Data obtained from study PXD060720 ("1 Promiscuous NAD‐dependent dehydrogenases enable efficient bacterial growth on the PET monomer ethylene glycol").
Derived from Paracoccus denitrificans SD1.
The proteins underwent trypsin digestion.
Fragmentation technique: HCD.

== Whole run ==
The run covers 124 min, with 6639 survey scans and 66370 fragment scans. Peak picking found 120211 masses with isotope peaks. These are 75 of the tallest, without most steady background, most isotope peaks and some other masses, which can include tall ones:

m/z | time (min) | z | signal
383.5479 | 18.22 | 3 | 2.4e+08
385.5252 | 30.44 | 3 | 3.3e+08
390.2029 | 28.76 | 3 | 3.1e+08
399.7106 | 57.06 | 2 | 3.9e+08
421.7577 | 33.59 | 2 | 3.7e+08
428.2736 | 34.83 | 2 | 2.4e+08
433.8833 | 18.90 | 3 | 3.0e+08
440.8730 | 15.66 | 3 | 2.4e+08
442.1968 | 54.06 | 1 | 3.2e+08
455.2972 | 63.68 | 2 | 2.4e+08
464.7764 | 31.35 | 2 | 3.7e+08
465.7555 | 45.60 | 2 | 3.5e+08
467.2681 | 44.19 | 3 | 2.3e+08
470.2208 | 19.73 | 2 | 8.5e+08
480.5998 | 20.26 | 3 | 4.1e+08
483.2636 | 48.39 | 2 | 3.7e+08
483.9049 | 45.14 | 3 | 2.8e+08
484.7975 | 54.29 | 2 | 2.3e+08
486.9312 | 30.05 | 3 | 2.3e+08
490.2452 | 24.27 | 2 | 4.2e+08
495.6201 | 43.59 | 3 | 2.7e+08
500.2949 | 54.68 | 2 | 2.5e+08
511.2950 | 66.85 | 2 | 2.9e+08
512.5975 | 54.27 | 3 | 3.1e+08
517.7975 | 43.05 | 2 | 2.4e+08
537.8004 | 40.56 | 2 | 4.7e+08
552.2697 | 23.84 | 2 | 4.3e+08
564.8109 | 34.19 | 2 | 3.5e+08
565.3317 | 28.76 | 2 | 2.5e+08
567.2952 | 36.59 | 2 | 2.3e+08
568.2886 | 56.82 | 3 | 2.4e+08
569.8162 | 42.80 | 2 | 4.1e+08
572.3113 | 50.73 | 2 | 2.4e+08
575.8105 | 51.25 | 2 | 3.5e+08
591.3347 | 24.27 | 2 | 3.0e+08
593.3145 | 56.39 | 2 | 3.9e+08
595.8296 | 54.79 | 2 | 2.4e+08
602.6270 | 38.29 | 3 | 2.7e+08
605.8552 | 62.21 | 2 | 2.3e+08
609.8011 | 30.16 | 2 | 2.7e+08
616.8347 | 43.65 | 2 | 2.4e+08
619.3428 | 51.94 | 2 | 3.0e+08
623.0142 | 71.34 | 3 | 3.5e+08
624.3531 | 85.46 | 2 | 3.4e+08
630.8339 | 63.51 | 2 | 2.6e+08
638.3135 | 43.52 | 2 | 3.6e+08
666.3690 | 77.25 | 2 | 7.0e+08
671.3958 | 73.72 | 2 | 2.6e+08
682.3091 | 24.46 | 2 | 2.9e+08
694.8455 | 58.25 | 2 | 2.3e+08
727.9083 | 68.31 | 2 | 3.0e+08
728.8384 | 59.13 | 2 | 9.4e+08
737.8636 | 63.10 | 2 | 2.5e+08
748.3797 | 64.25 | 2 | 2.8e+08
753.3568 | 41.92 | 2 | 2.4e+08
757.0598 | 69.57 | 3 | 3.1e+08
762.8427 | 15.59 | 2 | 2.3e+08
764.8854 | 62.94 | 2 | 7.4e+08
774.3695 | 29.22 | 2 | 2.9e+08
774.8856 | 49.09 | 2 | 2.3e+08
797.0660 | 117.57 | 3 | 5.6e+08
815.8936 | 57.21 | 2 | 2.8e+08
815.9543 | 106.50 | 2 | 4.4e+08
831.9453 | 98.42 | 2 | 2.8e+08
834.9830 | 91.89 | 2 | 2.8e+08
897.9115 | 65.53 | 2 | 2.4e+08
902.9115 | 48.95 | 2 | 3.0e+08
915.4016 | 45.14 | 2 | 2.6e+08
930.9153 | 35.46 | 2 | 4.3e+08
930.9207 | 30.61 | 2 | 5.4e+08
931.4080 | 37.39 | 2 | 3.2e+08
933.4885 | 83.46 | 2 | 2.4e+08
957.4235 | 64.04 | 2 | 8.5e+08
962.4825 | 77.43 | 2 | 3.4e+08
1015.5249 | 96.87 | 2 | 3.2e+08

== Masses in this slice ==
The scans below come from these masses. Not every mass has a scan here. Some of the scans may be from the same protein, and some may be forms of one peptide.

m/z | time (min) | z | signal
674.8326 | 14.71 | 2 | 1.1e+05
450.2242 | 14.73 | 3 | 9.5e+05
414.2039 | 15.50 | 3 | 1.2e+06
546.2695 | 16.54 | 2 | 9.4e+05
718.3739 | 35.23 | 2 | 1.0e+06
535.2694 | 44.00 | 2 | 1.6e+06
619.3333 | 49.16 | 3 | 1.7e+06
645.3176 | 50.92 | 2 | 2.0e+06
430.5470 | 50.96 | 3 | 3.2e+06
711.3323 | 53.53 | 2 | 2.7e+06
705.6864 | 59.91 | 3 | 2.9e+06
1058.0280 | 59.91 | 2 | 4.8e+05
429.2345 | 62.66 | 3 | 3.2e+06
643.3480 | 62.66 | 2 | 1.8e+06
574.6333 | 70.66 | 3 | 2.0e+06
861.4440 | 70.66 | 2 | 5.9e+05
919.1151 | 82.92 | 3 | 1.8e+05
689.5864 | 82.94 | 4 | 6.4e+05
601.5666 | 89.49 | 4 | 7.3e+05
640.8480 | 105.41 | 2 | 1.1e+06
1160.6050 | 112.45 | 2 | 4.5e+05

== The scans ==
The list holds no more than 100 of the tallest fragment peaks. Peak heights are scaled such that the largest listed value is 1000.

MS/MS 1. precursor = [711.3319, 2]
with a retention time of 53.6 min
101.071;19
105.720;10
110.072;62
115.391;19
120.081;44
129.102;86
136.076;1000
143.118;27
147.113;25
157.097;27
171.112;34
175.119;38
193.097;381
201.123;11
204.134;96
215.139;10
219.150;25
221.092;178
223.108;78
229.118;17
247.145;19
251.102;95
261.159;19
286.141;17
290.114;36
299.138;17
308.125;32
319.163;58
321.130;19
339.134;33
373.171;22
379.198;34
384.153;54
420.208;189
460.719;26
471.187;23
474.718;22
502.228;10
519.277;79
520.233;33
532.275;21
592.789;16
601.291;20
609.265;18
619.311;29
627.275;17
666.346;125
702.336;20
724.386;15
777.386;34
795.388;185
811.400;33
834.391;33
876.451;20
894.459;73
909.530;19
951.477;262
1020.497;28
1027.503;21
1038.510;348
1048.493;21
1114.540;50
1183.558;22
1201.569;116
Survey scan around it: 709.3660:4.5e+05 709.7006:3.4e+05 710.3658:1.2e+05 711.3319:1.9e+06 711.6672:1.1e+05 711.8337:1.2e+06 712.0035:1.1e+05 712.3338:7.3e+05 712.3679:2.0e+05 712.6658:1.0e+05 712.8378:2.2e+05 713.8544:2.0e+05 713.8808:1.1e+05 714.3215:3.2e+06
Proposed peptides:
1. GYYSGVEFVTDGK (prob. 99%)
Identified fragments:
120.081: immonium F
129.102: y1-H2O
136.076: immonium Y
147.113: y1
157.097: int GV
193.097: a2
201.123: int VT
204.134: y2
219.150: int FV-CO
221.092: b2
223.108: int YS-CO
229.118: int VE
247.145: int FV
251.102: int YS
286.141: int GVE
290.114: int YSG-H2O
308.125: int YSG
319.163: y3
373.171: int SGVE
384.153: b3
420.208: y4
471.187: b4
519.277: y5
601.291: y11++
609.265: b6-H2O
627.275: b6
666.346: y6
795.388: y7
876.451: y8-H2O
894.459: y8
951.477: y9
1020.497: y10-H2O
1038.510: y10
1183.558: y11-H2O
1201.569: y11

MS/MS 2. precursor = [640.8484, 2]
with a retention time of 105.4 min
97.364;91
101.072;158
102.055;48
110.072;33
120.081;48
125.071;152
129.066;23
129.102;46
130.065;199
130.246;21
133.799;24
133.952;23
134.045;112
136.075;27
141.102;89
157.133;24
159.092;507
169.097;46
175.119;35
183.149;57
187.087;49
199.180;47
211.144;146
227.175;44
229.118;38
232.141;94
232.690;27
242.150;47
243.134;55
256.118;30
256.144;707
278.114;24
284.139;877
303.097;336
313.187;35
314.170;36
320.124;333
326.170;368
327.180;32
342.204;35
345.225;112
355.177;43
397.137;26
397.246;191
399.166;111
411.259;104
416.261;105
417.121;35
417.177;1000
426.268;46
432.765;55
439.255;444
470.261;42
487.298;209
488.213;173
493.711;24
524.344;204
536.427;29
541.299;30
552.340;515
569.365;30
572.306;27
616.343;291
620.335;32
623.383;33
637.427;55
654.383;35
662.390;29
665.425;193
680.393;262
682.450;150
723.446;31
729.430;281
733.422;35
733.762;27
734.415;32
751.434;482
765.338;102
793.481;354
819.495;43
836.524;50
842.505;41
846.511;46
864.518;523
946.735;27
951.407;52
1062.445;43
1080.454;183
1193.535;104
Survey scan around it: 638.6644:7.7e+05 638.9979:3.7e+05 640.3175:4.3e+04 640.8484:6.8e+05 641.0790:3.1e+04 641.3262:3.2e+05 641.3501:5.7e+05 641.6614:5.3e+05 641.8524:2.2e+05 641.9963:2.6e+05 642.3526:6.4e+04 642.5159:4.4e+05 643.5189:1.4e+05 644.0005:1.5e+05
Proposed peptides:
1. IPLDLLQAPWD (prob. 98%)
Identified fragments:
101.072: immonium Q
134.045: y1
159.092: immonium W
183.149: a2
211.144: b2
313.187: int LQA
320.124: y2
326.170: int PLD
342.204: int LDL
355.177: int APW
399.166: y3-H2O
411.259: a4
417.177: y3
426.268: int LLQA
439.255: b4
470.261: int DLLQ
488.213: y4
524.344: a5
552.340: b5
637.427: a6
665.425: b6
680.393: int PLDLLQ
793.481: b7
836.524: a8
846.511: b8-H2O
864.518: b8
Likely also present: KTYGDEAWEILEAAIGR, charge 3, m/z 641.33; its peaks: y1 175.119, y2 232.141, y3 345.225, y4 416.261, y5 487.298, y6 616.343, y7 729.430, b7 765.338, y8 842.505

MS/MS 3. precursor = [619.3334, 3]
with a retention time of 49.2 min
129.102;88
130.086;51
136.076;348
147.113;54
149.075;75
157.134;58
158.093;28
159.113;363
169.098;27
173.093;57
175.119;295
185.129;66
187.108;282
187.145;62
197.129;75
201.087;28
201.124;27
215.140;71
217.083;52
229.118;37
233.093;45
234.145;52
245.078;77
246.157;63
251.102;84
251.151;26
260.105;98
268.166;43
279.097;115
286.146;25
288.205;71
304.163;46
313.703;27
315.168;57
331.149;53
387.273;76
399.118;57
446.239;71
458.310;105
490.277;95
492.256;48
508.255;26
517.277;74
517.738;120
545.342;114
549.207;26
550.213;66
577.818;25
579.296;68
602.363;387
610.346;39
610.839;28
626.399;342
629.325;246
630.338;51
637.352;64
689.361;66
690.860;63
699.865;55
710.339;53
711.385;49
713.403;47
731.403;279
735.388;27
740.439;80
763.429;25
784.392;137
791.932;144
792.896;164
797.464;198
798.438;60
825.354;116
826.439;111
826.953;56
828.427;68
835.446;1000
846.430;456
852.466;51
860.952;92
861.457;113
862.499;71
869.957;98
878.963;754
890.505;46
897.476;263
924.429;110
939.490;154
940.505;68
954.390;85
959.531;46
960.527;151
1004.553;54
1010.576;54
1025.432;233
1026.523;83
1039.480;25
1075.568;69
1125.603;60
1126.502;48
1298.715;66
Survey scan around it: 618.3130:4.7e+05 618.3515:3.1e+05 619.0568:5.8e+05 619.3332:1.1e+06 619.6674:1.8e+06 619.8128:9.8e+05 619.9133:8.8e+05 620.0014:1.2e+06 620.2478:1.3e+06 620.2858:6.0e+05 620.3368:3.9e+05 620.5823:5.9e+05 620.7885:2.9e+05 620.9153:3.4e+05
Proposed peptides:
1. VSSGARPELIDEGSAVIR (prob. 99%)
Identified fragments:
158.093: y1-NH3
159.113: a2
169.098: b2-H2O
175.119: y1
187.108: b2
201.124: int ID-CO
217.083: int DE-CO
229.118: int ID
245.078: int DE
288.205: y2
315.168: int GSAV
387.273: y3
458.310: y4
545.342: y5
602.363: y6
637.352: b7-H2O
713.403: y7-H2O
731.403: y7
763.429: y14++
784.392: b8
791.932: y15++
826.439: y16-H2O++
828.427: y8-H2O
835.446: y16++
846.430: y8
869.957: y17-H2O++
878.963: y17++
897.476: b9
959.531: y9
1010.576: b10
1125.603: b11
1298.715: y12
Likely also present: YDYGNPAALVR, charge 2, m/z 619.81; its peaks: b2 279.097, y6 626.399, y7 740.439, y8 797.464, y9 960.527

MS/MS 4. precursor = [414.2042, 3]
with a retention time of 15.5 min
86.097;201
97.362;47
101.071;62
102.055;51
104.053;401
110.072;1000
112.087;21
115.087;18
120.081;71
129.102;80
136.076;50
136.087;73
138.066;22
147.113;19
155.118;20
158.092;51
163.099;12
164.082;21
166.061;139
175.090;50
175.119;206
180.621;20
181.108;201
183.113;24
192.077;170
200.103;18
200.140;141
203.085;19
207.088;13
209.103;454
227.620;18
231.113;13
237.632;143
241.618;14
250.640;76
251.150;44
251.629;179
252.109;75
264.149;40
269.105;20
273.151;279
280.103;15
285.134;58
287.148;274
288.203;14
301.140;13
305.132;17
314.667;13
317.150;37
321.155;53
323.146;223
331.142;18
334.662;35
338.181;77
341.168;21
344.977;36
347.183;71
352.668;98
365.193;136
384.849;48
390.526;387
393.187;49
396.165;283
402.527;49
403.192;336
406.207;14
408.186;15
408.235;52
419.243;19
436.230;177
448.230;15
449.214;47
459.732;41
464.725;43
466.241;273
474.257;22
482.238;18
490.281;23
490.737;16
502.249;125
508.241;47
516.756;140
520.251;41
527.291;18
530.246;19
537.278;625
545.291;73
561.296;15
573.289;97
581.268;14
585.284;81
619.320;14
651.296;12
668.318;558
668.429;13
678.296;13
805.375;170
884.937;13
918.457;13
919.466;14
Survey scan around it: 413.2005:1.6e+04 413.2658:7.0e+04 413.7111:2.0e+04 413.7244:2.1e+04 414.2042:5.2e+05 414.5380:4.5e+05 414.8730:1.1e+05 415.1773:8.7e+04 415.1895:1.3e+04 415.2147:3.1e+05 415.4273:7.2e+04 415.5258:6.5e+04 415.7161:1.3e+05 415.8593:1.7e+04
Proposed peptides:
1. AHNIHMAQYR (prob. 99%)
Identified fragments:
86.097: immonium L/I
101.071: immonium Q
104.053: immonium M
110.072: immonium H
112.087: immonium R-NH3
136.076: immonium Y
158.092: y1-NH3
175.090: int MA-CO
175.119: y1
181.108: a2
200.103: int AQ
203.085: int MA
209.103: b2
251.150: int IH
252.109: int HN
269.105: int HM
287.148: b5++
305.132: b3-H2O
321.155: y2-NH3
323.146: b3
331.142: int MAQ
334.662: y5++
338.181: y2
352.668: b6++
365.193: int HNI
390.526: y9+++
403.192: y6++
408.235: a4
436.230: b4
448.230: y3-H2O
449.214: y3-NH3
459.732: y7++
466.241: y3
502.249: int HNIH
508.241: y8-NH3++
516.756: y8++
520.251: y4-NH3
537.278: y4
545.291: a5
573.289: b5
585.284: y9++
651.296: y5-NH3
668.318: y5
805.375: y6
918.457: y7
919.466: y7 M+1

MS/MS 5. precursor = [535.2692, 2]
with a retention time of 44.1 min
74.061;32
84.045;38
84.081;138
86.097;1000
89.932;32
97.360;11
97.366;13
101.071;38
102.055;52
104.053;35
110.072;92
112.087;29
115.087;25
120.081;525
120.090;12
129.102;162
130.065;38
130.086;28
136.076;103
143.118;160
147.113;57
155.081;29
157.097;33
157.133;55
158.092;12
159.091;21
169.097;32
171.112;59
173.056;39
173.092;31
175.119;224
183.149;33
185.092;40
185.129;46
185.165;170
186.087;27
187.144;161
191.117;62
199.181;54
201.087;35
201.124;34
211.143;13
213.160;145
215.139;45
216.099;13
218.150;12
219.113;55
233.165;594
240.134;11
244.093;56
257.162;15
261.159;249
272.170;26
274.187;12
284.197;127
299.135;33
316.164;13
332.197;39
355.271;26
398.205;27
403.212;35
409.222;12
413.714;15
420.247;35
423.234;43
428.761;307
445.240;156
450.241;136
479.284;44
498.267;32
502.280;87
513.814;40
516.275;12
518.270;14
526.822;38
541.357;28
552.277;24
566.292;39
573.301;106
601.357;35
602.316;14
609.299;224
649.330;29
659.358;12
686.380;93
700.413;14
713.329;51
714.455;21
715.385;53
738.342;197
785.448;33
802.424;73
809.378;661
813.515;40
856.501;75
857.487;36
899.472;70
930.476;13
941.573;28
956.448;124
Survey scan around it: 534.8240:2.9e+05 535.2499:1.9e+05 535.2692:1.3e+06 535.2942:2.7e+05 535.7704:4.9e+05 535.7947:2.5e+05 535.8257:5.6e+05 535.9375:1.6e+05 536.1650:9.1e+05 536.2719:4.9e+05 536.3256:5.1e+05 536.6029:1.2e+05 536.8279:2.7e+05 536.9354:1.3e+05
Proposed peptides:
1. LFAEGETFR (prob. 99%)
Identified fragments:
74.061: immonium T
84.045: immonium E-H2O
86.097: immonium L/I
102.055: immonium E
112.087: immonium R-NH3
120.081: immonium F
158.092: y1-NH3
173.092: int AE-CO
175.119: y1
191.117: int FA-CO
201.087: int AE
219.113: int FA
233.165: a2
261.159: b2
332.197: b3
423.234: y3
552.277: y4
609.299: y5
738.342: y6
809.378: y7
956.448: y8

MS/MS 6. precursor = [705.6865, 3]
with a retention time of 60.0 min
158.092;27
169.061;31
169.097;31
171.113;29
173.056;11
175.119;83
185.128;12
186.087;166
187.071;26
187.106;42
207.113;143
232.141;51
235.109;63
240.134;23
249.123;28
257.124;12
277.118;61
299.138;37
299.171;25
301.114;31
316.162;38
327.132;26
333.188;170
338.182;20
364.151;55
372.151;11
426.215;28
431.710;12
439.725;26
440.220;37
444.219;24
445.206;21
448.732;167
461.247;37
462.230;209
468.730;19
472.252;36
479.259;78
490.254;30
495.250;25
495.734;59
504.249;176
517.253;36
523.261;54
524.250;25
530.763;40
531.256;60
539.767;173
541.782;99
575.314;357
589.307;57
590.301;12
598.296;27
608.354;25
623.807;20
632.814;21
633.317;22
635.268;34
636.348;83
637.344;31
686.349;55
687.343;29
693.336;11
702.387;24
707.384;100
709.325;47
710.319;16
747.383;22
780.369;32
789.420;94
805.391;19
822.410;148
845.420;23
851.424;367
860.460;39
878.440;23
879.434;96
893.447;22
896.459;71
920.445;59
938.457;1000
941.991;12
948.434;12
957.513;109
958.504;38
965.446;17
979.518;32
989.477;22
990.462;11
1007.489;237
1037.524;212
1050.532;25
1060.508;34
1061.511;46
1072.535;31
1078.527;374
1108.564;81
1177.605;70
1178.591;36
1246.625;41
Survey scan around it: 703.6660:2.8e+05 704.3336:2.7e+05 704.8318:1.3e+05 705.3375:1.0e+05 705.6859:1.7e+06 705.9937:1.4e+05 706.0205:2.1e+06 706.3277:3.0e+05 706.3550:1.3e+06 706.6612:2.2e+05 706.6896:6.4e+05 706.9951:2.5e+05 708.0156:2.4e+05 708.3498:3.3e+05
Proposed peptides:
1. ANISHLADGQAVSFEIETGR (prob. 99%)
Identified fragments:
158.092: a2
169.061: b2-NH3
169.097: int VS-H2O
171.113: int AV
173.056: int DG
175.119: y1
185.128: int LA
186.087: b2
187.071: int AD
187.106: int VS
207.113: int SF-CO
232.141: y2
235.109: int SF
249.123: int FE-CO
257.124: int GQA
277.118: int FE
299.171: b3
301.114: int DGQ
316.162: y3-NH3
333.188: y3
338.182: int ISH
364.151: int SFE
372.151: int ADGQ
426.215: y7++
431.710: b9-NH3++
440.220: b9++
444.219: y4-H2O
445.206: y4-NH3
462.230: y4
495.734: b10-NH3++
504.249: b10++
523.261: b5
530.763: b11-H2O++
531.256: b11-NH3++
539.767: b11++
575.314: y5
589.307: b12++
608.354: a6
623.807: b13-H2O++
632.814: b13++
633.317: b13++ M+1
636.348: b6
686.349: y6-H2O
707.384: b7
805.391: b8-NH3
822.410: b8
851.424: y7
879.434: b9
920.445: y8-H2O
938.457: y8
989.477: b10-H2O
990.462: b10-NH3
1007.489: b10
1037.524: y9
1050.532: a11
1060.508: b11-H2O
1078.527: b11
1108.564: y10
1177.605: b12
1246.625: b13-H2O

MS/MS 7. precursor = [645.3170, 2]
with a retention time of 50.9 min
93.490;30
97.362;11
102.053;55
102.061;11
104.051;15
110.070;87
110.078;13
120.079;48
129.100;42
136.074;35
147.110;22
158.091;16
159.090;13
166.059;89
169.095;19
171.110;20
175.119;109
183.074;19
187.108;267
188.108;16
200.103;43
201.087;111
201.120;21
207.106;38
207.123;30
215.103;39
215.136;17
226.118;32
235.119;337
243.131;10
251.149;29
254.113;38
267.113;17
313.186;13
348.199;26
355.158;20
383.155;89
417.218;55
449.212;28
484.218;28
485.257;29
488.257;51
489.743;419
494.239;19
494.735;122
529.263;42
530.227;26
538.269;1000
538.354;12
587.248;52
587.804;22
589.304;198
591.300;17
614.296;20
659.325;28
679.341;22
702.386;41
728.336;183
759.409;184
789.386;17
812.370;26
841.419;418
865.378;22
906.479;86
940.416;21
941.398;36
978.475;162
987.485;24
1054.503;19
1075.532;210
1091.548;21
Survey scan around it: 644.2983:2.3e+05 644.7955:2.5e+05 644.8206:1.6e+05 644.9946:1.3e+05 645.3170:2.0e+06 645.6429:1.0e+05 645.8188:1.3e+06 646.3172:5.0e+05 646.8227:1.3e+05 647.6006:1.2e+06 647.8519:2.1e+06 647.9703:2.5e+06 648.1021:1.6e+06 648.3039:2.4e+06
Proposed peptides:
1. DVPHLNEFYR (prob. 99%)
Identified fragments:
102.053: immonium E
110.070: immonium H
120.079: immonium F
136.074: immonium Y
158.091: y1-NH3
175.119: y1
187.108: a2
207.123: int PH-CO
215.103: b2
235.119: int PH
251.149: int HL
449.212: b4
489.743: y7++
494.239: int HLNE
529.263: y8-H2O++
538.269: y8++
587.804: y9++
614.296: y4
728.336: y5
841.419: y6
978.475: y7
1075.532: y8

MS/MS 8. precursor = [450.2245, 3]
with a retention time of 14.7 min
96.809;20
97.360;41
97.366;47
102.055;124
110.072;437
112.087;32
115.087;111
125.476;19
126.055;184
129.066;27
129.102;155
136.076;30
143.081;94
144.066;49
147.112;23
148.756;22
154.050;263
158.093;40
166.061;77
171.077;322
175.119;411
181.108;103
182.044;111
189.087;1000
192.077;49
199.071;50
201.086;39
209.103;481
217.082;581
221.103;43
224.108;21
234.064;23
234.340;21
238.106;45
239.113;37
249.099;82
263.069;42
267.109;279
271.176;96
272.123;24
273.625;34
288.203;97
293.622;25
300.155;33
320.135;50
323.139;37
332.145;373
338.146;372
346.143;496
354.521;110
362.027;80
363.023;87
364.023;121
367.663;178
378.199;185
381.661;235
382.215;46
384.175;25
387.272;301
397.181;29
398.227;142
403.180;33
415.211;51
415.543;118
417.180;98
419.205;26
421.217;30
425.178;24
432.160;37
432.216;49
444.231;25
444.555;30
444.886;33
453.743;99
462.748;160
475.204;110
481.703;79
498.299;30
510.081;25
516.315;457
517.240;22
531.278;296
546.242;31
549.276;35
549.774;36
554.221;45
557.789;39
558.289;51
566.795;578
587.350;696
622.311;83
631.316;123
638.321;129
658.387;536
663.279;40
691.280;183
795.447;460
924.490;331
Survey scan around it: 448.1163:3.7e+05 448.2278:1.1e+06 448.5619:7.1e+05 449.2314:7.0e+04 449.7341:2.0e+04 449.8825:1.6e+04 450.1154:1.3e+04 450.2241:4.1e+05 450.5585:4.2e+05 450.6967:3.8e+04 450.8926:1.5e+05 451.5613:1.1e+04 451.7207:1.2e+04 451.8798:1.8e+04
Proposed peptides:
1. SEAHEHAAEVLR (prob. 99%)
Identified fragments:
102.055: immonium E
110.072: immonium H
112.087: immonium R-NH3
115.087: int AA-CO
143.081: int AA
158.093: y1-NH3
175.119: y1
181.108: int AH-CO
189.087: a2
199.071: b2-H2O
201.086: int EA
209.103: int AH
217.082: b2
239.113: int HE-CO
249.099: int HE-H2O
267.109: int HE
271.176: y2-NH3
272.123: int AAE
288.203: y2
300.155: int AEV
320.135: int EAH-H2O
338.146: int EAH
346.143: b6++
354.521: y9+++
378.199: y10+++
381.661: b7++
387.272: y3
397.181: a4
398.227: y7++
417.180: b8++
421.217: y11+++
425.178: b4
453.743: y8-H2O++
462.748: y8++
475.204: int AHEH
481.703: b9++
498.299: y4-H2O
516.315: y4
531.278: y9++
554.221: b5
557.789: y10-H2O++
558.289: y10-NH3++
566.795: y10++
587.350: y5
622.311: y11-H2O++
631.316: y11++
658.387: y6
691.280: b6
795.447: y7
924.490: y8

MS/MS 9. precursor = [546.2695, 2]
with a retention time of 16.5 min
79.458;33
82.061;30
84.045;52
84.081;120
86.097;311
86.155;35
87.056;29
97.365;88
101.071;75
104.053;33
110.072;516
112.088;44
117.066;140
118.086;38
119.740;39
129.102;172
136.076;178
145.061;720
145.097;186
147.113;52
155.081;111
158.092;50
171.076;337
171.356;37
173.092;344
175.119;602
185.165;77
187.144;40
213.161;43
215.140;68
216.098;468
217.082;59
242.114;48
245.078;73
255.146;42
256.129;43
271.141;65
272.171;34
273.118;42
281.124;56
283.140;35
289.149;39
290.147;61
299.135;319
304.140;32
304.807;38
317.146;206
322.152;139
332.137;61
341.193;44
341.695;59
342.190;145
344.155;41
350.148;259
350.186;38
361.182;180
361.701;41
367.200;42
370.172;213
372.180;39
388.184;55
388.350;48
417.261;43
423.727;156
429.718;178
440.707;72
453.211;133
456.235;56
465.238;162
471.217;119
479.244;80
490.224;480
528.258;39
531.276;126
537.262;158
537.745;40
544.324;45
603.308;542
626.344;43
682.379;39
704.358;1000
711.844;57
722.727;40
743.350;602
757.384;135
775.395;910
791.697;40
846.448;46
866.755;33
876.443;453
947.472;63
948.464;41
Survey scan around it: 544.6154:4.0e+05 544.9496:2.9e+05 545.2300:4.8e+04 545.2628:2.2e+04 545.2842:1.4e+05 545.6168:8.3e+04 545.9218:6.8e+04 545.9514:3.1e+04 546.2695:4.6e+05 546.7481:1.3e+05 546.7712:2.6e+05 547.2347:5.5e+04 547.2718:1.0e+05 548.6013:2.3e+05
Proposed peptides:
1. SGATATIEADR (prob. 99%)
Identified fragments:
84.045: immonium E-H2O
86.097: immonium L/I
112.088: immonium R-NH3
117.066: a2
145.061: b2
145.097: int AT-CO
155.081: int AT-H2O
158.092: y1-NH3
173.092: int AT
175.119: y1
187.144: int TI-CO
215.140: int TI
216.098: b3
273.118: y2-NH3
289.149: a4
290.147: y2
299.135: b4-H2O
317.146: b4
344.155: y3-NH3
361.182: y3
370.172: b5-H2O
388.184: b5
429.718: y8-H2O++
465.238: y9-H2O++
471.217: b6-H2O
490.224: y4
537.262: prec-H2O++
603.308: y5
704.358: y6
757.384: y7-H2O
775.395: y7
876.443: y8
947.472: y9

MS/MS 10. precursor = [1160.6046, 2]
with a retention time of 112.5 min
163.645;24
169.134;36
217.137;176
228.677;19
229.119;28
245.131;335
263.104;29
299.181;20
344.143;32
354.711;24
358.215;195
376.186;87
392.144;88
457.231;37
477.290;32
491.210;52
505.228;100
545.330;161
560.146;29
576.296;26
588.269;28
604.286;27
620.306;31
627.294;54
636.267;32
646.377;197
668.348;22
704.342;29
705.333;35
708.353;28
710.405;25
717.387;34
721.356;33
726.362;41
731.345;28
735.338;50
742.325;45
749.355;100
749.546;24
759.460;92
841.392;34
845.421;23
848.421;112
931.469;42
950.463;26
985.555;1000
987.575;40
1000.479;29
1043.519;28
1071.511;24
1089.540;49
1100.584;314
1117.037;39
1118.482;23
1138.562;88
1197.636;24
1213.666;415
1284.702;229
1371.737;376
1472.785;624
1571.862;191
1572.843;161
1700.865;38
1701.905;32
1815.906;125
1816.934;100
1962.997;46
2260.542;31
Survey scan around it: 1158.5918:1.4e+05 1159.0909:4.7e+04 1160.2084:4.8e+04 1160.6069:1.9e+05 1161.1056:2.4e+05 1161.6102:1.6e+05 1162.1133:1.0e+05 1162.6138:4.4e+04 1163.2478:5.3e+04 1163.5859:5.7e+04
Proposed peptides:
1. LMLFDEVTSALDPELTGEVLK (prob. 99%)
Identified fragments:
217.137: a2
229.119: int EV
245.131: b2
263.104: int FD
344.143: int DEV
358.215: b3
376.186: int LFD
392.144: int FDE
491.210: int FDEV
505.228: int LFDE
545.330: y5
620.306: b5
627.294: int PELTGE
646.377: y6
721.356: a6
731.345: b6-H2O
749.355: b6
759.460: y7
848.421: b7
931.469: b8-H2O
985.555: y9
1089.540: b10-H2O
1100.584: y10
1213.666: y11
1284.702: y12
1371.737: y13
1472.785: y14
1571.862: y15
1815.906: y17
1962.997: y18

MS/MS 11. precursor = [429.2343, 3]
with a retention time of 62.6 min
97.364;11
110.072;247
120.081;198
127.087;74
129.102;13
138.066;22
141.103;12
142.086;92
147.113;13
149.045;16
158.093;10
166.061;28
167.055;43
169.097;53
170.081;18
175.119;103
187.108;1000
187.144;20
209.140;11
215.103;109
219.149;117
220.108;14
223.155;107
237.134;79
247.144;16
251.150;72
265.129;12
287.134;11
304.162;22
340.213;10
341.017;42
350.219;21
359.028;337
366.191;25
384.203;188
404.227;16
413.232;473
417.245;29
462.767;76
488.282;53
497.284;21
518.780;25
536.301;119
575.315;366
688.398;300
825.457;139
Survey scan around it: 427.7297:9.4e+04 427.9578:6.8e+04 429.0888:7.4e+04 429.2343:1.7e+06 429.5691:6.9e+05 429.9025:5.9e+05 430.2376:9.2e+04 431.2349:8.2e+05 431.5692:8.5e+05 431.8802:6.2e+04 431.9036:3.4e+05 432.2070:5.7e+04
Proposed peptides:
1. DVFVHISALER (prob. 99%)
Identified fragments:
110.072: immonium H
120.081: immonium F
158.093: y1-NH3
175.119: y1
187.108: a2
209.140: int VH-CO
215.103: b2
219.149: int VF-CO
223.155: int HI-CO
237.134: int VH
247.144: int VF
251.150: int HI
287.134: y2-NH3
304.162: y2
350.219: int VHI
384.203: int FVH
404.227: y7-H2O++
413.232: y7++
417.245: y3
462.767: y8++
488.282: y4
497.284: int FVHI
536.301: y9++
575.315: y5
688.398: y6
825.457: y7

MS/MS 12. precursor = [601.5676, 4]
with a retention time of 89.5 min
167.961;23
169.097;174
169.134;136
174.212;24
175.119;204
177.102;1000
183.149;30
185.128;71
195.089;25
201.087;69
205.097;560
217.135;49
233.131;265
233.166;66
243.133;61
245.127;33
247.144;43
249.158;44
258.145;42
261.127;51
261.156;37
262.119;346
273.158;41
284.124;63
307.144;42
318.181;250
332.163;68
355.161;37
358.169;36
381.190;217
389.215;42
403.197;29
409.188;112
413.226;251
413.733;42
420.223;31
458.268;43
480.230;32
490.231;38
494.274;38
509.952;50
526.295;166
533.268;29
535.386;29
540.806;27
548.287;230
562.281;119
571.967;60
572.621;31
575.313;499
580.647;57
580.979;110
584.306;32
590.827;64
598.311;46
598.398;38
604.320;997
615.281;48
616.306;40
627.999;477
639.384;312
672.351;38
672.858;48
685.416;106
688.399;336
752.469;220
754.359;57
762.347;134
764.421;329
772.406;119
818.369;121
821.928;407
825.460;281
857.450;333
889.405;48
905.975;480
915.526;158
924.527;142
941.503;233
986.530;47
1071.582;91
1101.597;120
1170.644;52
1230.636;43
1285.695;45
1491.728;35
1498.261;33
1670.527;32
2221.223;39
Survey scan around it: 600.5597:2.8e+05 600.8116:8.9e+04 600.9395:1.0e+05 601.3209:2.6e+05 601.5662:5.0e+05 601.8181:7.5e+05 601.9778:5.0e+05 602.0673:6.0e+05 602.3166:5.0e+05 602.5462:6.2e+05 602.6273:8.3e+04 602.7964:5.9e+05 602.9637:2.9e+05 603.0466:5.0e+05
Relative to scan 11, this peptide measures about 1117.56 Da heavier. Shared peaks include that scan's y1, y5, y6, y7 and y7++.
Proposed peptides:
1. GFGFIAPAN[Deamidated]GGKDVFVHISALER (prob. 99%)
Identified fragments:
169.097: int AP
175.119: y1
177.102: a2
185.128: int IA
205.097: b2
243.133: int LE
247.144: int VF
262.119: b3
284.124: int PAN[Deamidated]
318.181: int GFI
355.161: int APAN[Deamidated]
358.169: int N[Deamidated]GGK
381.190: a4
389.215: int GFIA
409.188: b4
413.226: y7++
509.952: y14+++
548.287: y15+++
571.967: y16+++
572.621: b17+++
575.313: y5
604.320: y17+++
627.999: y18+++
672.351: b7-H2O
688.399: y6
764.421: y14++
821.928: y15++
825.460: y7
857.450: y16++
905.975: y17++
924.527: y8
941.503: y18++
1071.582: y9
1170.644: y10
1285.695: y11

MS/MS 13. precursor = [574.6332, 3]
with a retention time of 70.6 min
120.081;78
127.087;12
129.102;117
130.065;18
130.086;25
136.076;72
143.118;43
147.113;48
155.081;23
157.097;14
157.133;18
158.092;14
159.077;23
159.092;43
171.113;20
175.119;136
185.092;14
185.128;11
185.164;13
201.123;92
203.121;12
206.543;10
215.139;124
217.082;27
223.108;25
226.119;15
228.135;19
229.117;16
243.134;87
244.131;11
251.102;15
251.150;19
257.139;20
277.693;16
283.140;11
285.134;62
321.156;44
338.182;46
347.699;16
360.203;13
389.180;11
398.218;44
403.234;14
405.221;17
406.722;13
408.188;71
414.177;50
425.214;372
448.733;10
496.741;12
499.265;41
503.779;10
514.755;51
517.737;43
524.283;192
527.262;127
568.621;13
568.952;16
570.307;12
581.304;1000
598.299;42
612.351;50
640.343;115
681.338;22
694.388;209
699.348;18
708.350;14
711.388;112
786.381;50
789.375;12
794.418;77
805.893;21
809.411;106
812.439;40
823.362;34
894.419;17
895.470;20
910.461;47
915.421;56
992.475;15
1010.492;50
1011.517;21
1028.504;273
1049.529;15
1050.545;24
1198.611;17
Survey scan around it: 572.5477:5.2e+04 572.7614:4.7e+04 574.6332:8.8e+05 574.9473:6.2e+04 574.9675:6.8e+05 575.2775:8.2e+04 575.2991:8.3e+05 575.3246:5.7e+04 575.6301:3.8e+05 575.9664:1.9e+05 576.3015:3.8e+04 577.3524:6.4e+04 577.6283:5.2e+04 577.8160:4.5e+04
Proposed peptides:
1. IEFHLATTDLGVSYR (prob. 99%)
Identified fragments:
120.081: immonium F
129.102: int GV-CO
136.076: immonium Y
143.118: int LG-CO
157.097: int GV
157.133: int LA-CO
158.092: y1-NH3
171.113: int LG
175.119: y1
185.128: int LA
201.123: int DL-CO
215.139: a2
217.082: int TD
223.108: int SY-CO
226.119: int GVS-H2O
229.117: int DL
243.134: b2
244.131: int GVS
251.102: int SY
251.150: int HL
257.139: int FH-CO
285.134: int FH
321.156: y2-NH3
338.182: y2
347.699: y6++
398.218: int FHL
406.722: b7++
408.188: y3-NH3
414.177: int EFH
425.214: y3
499.265: a4
514.755: b9++
524.283: y4
527.262: b4
568.952: prec-NH3+++
581.304: y5
612.351: a5
640.343: b5
694.388: y6
711.388: b6
794.418: b7-H2O
809.411: y7
812.439: b7
895.470: b8-H2O
910.461: y8
1010.492: b9-H2O
1011.517: y9
1028.504: b9
1198.611: b11

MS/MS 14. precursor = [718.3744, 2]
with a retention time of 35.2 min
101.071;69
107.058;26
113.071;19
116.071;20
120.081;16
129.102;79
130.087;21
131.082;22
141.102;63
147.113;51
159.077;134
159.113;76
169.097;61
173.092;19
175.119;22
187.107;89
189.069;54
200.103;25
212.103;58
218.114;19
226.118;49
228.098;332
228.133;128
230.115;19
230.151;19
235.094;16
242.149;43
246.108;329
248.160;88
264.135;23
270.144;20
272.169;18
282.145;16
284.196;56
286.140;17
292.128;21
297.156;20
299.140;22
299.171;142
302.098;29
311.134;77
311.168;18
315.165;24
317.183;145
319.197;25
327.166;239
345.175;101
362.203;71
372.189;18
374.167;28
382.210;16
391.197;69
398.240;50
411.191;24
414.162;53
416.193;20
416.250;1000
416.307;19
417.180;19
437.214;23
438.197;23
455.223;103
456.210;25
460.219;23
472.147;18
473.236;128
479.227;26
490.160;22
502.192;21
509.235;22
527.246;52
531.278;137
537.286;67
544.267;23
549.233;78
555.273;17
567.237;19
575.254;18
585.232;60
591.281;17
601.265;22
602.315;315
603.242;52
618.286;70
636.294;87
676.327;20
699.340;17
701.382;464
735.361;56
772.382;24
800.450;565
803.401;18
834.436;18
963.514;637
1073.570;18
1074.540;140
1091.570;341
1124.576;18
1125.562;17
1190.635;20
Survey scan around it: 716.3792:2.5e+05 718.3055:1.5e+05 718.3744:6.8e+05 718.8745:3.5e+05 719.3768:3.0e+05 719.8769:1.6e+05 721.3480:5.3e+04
Proposed peptides:
1. TGSVQYVVADPATK (prob. 99%)
Identified fragments:
101.071: immonium Q
129.102: y1-H2O
130.087: y1-NH3
131.082: a2
141.102: int PA-CO
147.113: y1
159.077: b2
159.113: int SV-CO
169.097: int PA
173.092: int AT
187.107: int SV
218.114: a3
228.098: b3-H2O
228.133: int VQ
230.151: y2-H2O
246.108: b3
248.160: y2
264.135: int QY-CO
270.144: int PAT
286.140: int VAD
292.128: int QY
297.156: int SVQ-H2O
315.165: int SVQ
317.183: a4
319.197: y3
327.166: b4-H2O
345.175: b4
372.189: int GSVQ
391.197: int VQY
398.240: y4-H2O
416.250: y4
455.223: b5-H2O
456.210: b5-NH3
473.236: b5
531.278: y5
537.286: y10-H2O++
602.315: y6
618.286: b6-H2O
636.294: b6
701.382: y7
735.361: b7
800.450: y8
834.436: b8
963.514: y9
1073.570: y10-H2O
1074.540: y10-NH3
1091.570: y10
1190.635: y11

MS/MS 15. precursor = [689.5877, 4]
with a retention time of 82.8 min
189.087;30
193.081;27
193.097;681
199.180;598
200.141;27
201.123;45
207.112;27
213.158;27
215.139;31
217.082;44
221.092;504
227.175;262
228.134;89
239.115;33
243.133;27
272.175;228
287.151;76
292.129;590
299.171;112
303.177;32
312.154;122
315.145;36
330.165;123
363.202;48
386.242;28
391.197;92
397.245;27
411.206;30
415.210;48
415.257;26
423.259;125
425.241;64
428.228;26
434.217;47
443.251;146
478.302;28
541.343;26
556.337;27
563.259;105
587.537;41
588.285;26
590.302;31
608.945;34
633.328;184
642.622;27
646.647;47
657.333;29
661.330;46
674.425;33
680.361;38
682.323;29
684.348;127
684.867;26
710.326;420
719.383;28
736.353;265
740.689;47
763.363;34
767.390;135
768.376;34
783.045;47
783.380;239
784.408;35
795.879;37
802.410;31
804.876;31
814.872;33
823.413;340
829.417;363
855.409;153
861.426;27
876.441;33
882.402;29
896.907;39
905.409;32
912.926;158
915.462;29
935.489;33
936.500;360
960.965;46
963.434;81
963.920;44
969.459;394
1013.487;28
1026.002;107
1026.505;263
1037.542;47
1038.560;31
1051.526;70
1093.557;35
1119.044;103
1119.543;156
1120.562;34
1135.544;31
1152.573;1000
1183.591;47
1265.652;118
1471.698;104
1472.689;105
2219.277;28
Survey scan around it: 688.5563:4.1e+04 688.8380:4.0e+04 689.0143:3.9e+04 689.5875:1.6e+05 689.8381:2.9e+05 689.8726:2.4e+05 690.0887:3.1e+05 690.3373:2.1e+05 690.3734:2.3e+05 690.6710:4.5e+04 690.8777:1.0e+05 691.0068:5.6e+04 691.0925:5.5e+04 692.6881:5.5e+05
Proposed peptides:
1. GYAVQWILDTHPHADHFSAADYLK (prob. 99%)
Identified fragments:
193.097: a2
221.092: b2
292.129: b3
299.171: int AVQ
312.154: int LDT-H2O
330.165: int LDT
363.202: a4
391.197: b4
423.259: y3
428.228: int QWI
443.251: int ILDT
608.945: y16+++
646.647: y17+++
680.361: y6
684.348: y18+++
736.353: y13++
767.390: y7
795.879: y14-H2O++
804.876: y14++
855.409: y15++
912.926: y16++
969.459: y17++
1026.002: y18++
1051.526: y9
1119.044: y19++
1119.543: y19++ M+1
1471.698: y13
1472.689: y13 M+1

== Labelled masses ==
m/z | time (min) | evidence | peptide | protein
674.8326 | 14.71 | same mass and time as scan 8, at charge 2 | SEAHEHAAEVLR | Amino acid ABC transporter ATP-binding protein, PAAT family (A1BBU2)
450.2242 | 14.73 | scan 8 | SEAHEHAAEVLR | Amino acid ABC transporter ATP-binding protein, PAAT family (A1BBU2)
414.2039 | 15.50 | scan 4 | AHNIHMAQYR | Beta-lactamase domain protein (A1BB73)
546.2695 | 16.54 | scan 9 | SGATATIEADR | Beta-lactamase domain protein (A1BB73)
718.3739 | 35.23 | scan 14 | TGSVQYVVADPATK | Beta-lactamase domain protein (A1BB73)
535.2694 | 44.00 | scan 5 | LFAEGETFR | Beta-lactamase domain protein (A1BB73)
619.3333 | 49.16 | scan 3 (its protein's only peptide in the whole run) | VSSGARPELIDEGSAVIR | Malate/L-lactate dehydrogenase (A1B0K8) (rests on one peptide)
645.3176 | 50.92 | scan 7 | DVPHLNEFYR | Glyoxalase/bleomycin resistance protein/dioxygenase (A1AYG3)
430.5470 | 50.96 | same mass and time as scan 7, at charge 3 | DVPHLNEFYR | Glyoxalase/bleomycin resistance protein/dioxygenase (A1AYG3)
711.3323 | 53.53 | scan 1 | GYYSGVEFVTDGK | Glyoxalase/bleomycin resistance protein/dioxygenase (A1AYG3)
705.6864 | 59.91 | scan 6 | ANISHLADGQAVSFEIETGR | Cold-shock DNA-binding protein family (A1B876)
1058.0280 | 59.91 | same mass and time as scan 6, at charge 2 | ANISHLADGQAVSFEIETGR | Cold-shock DNA-binding protein family (A1B876)
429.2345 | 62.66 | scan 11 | DVFVHISALER | Cold-shock DNA-binding protein family (A1B876)
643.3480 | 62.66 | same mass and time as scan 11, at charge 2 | DVFVHISALER | Cold-shock DNA-binding protein family (A1B876)
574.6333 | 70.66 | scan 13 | IEFHLATTDLGVSYR | Glyoxalase/bleomycin resistance protein/dioxygenase (A1AYG3)
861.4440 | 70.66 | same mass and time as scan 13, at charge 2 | IEFHLATTDLGVSYR | Glyoxalase/bleomycin resistance protein/dioxygenase (A1AYG3)
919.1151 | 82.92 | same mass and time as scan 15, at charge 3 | GYAVQWILDTHPHADHFSAADYLK | Beta-lactamase domain protein (A1BB73)
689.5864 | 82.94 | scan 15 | GYAVQWILDTHPHADHFSAADYLK | Beta-lactamase domain protein (A1BB73)
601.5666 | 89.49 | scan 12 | GFGFIAPAN[Deamidated]GGKDVFVHISALER | Cold-shock DNA-binding protein family (A1B876)
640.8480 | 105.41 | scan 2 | IPLDLLQAPWD | Beta-lactamase domain protein (A1BB73)
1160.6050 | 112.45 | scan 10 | LMLFDEVTSALDPELTGEVLK | Amino acid ABC transporter ATP-binding protein, PAAT family (A1BBU2)

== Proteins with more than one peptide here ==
- Scans 1, 7 and 13: 3 peptides of Glyoxalase/bleomycin resistance protein/dioxygenase (Pden_0191, A1AYG3). These scans cover residues 14-23 and 43-70 of its 137 residues.
- Scans 2, 4, 5, 9, 14 and 15: 6 peptides of Beta-lactamase domain protein (Pden_4706, A1BB73). These scans cover residues 33-46, 61-71, 80-103, 142-150, 243-252 and 300-310 of its 310 residues.
- Scans 6, 11 and 12: 3 peptides of Cold-shock DNA-binding protein family (Pden_3653, A1B876). These scans cover residues 26-68 of its 80 residues.
- Scans 8 and 10: 2 peptides of Amino acid ABC transporter ATP-binding protein, PAAT family (Pden_4926, A1BBU2). These scans cover residues 116-127 and 162-182 of its 244 residues.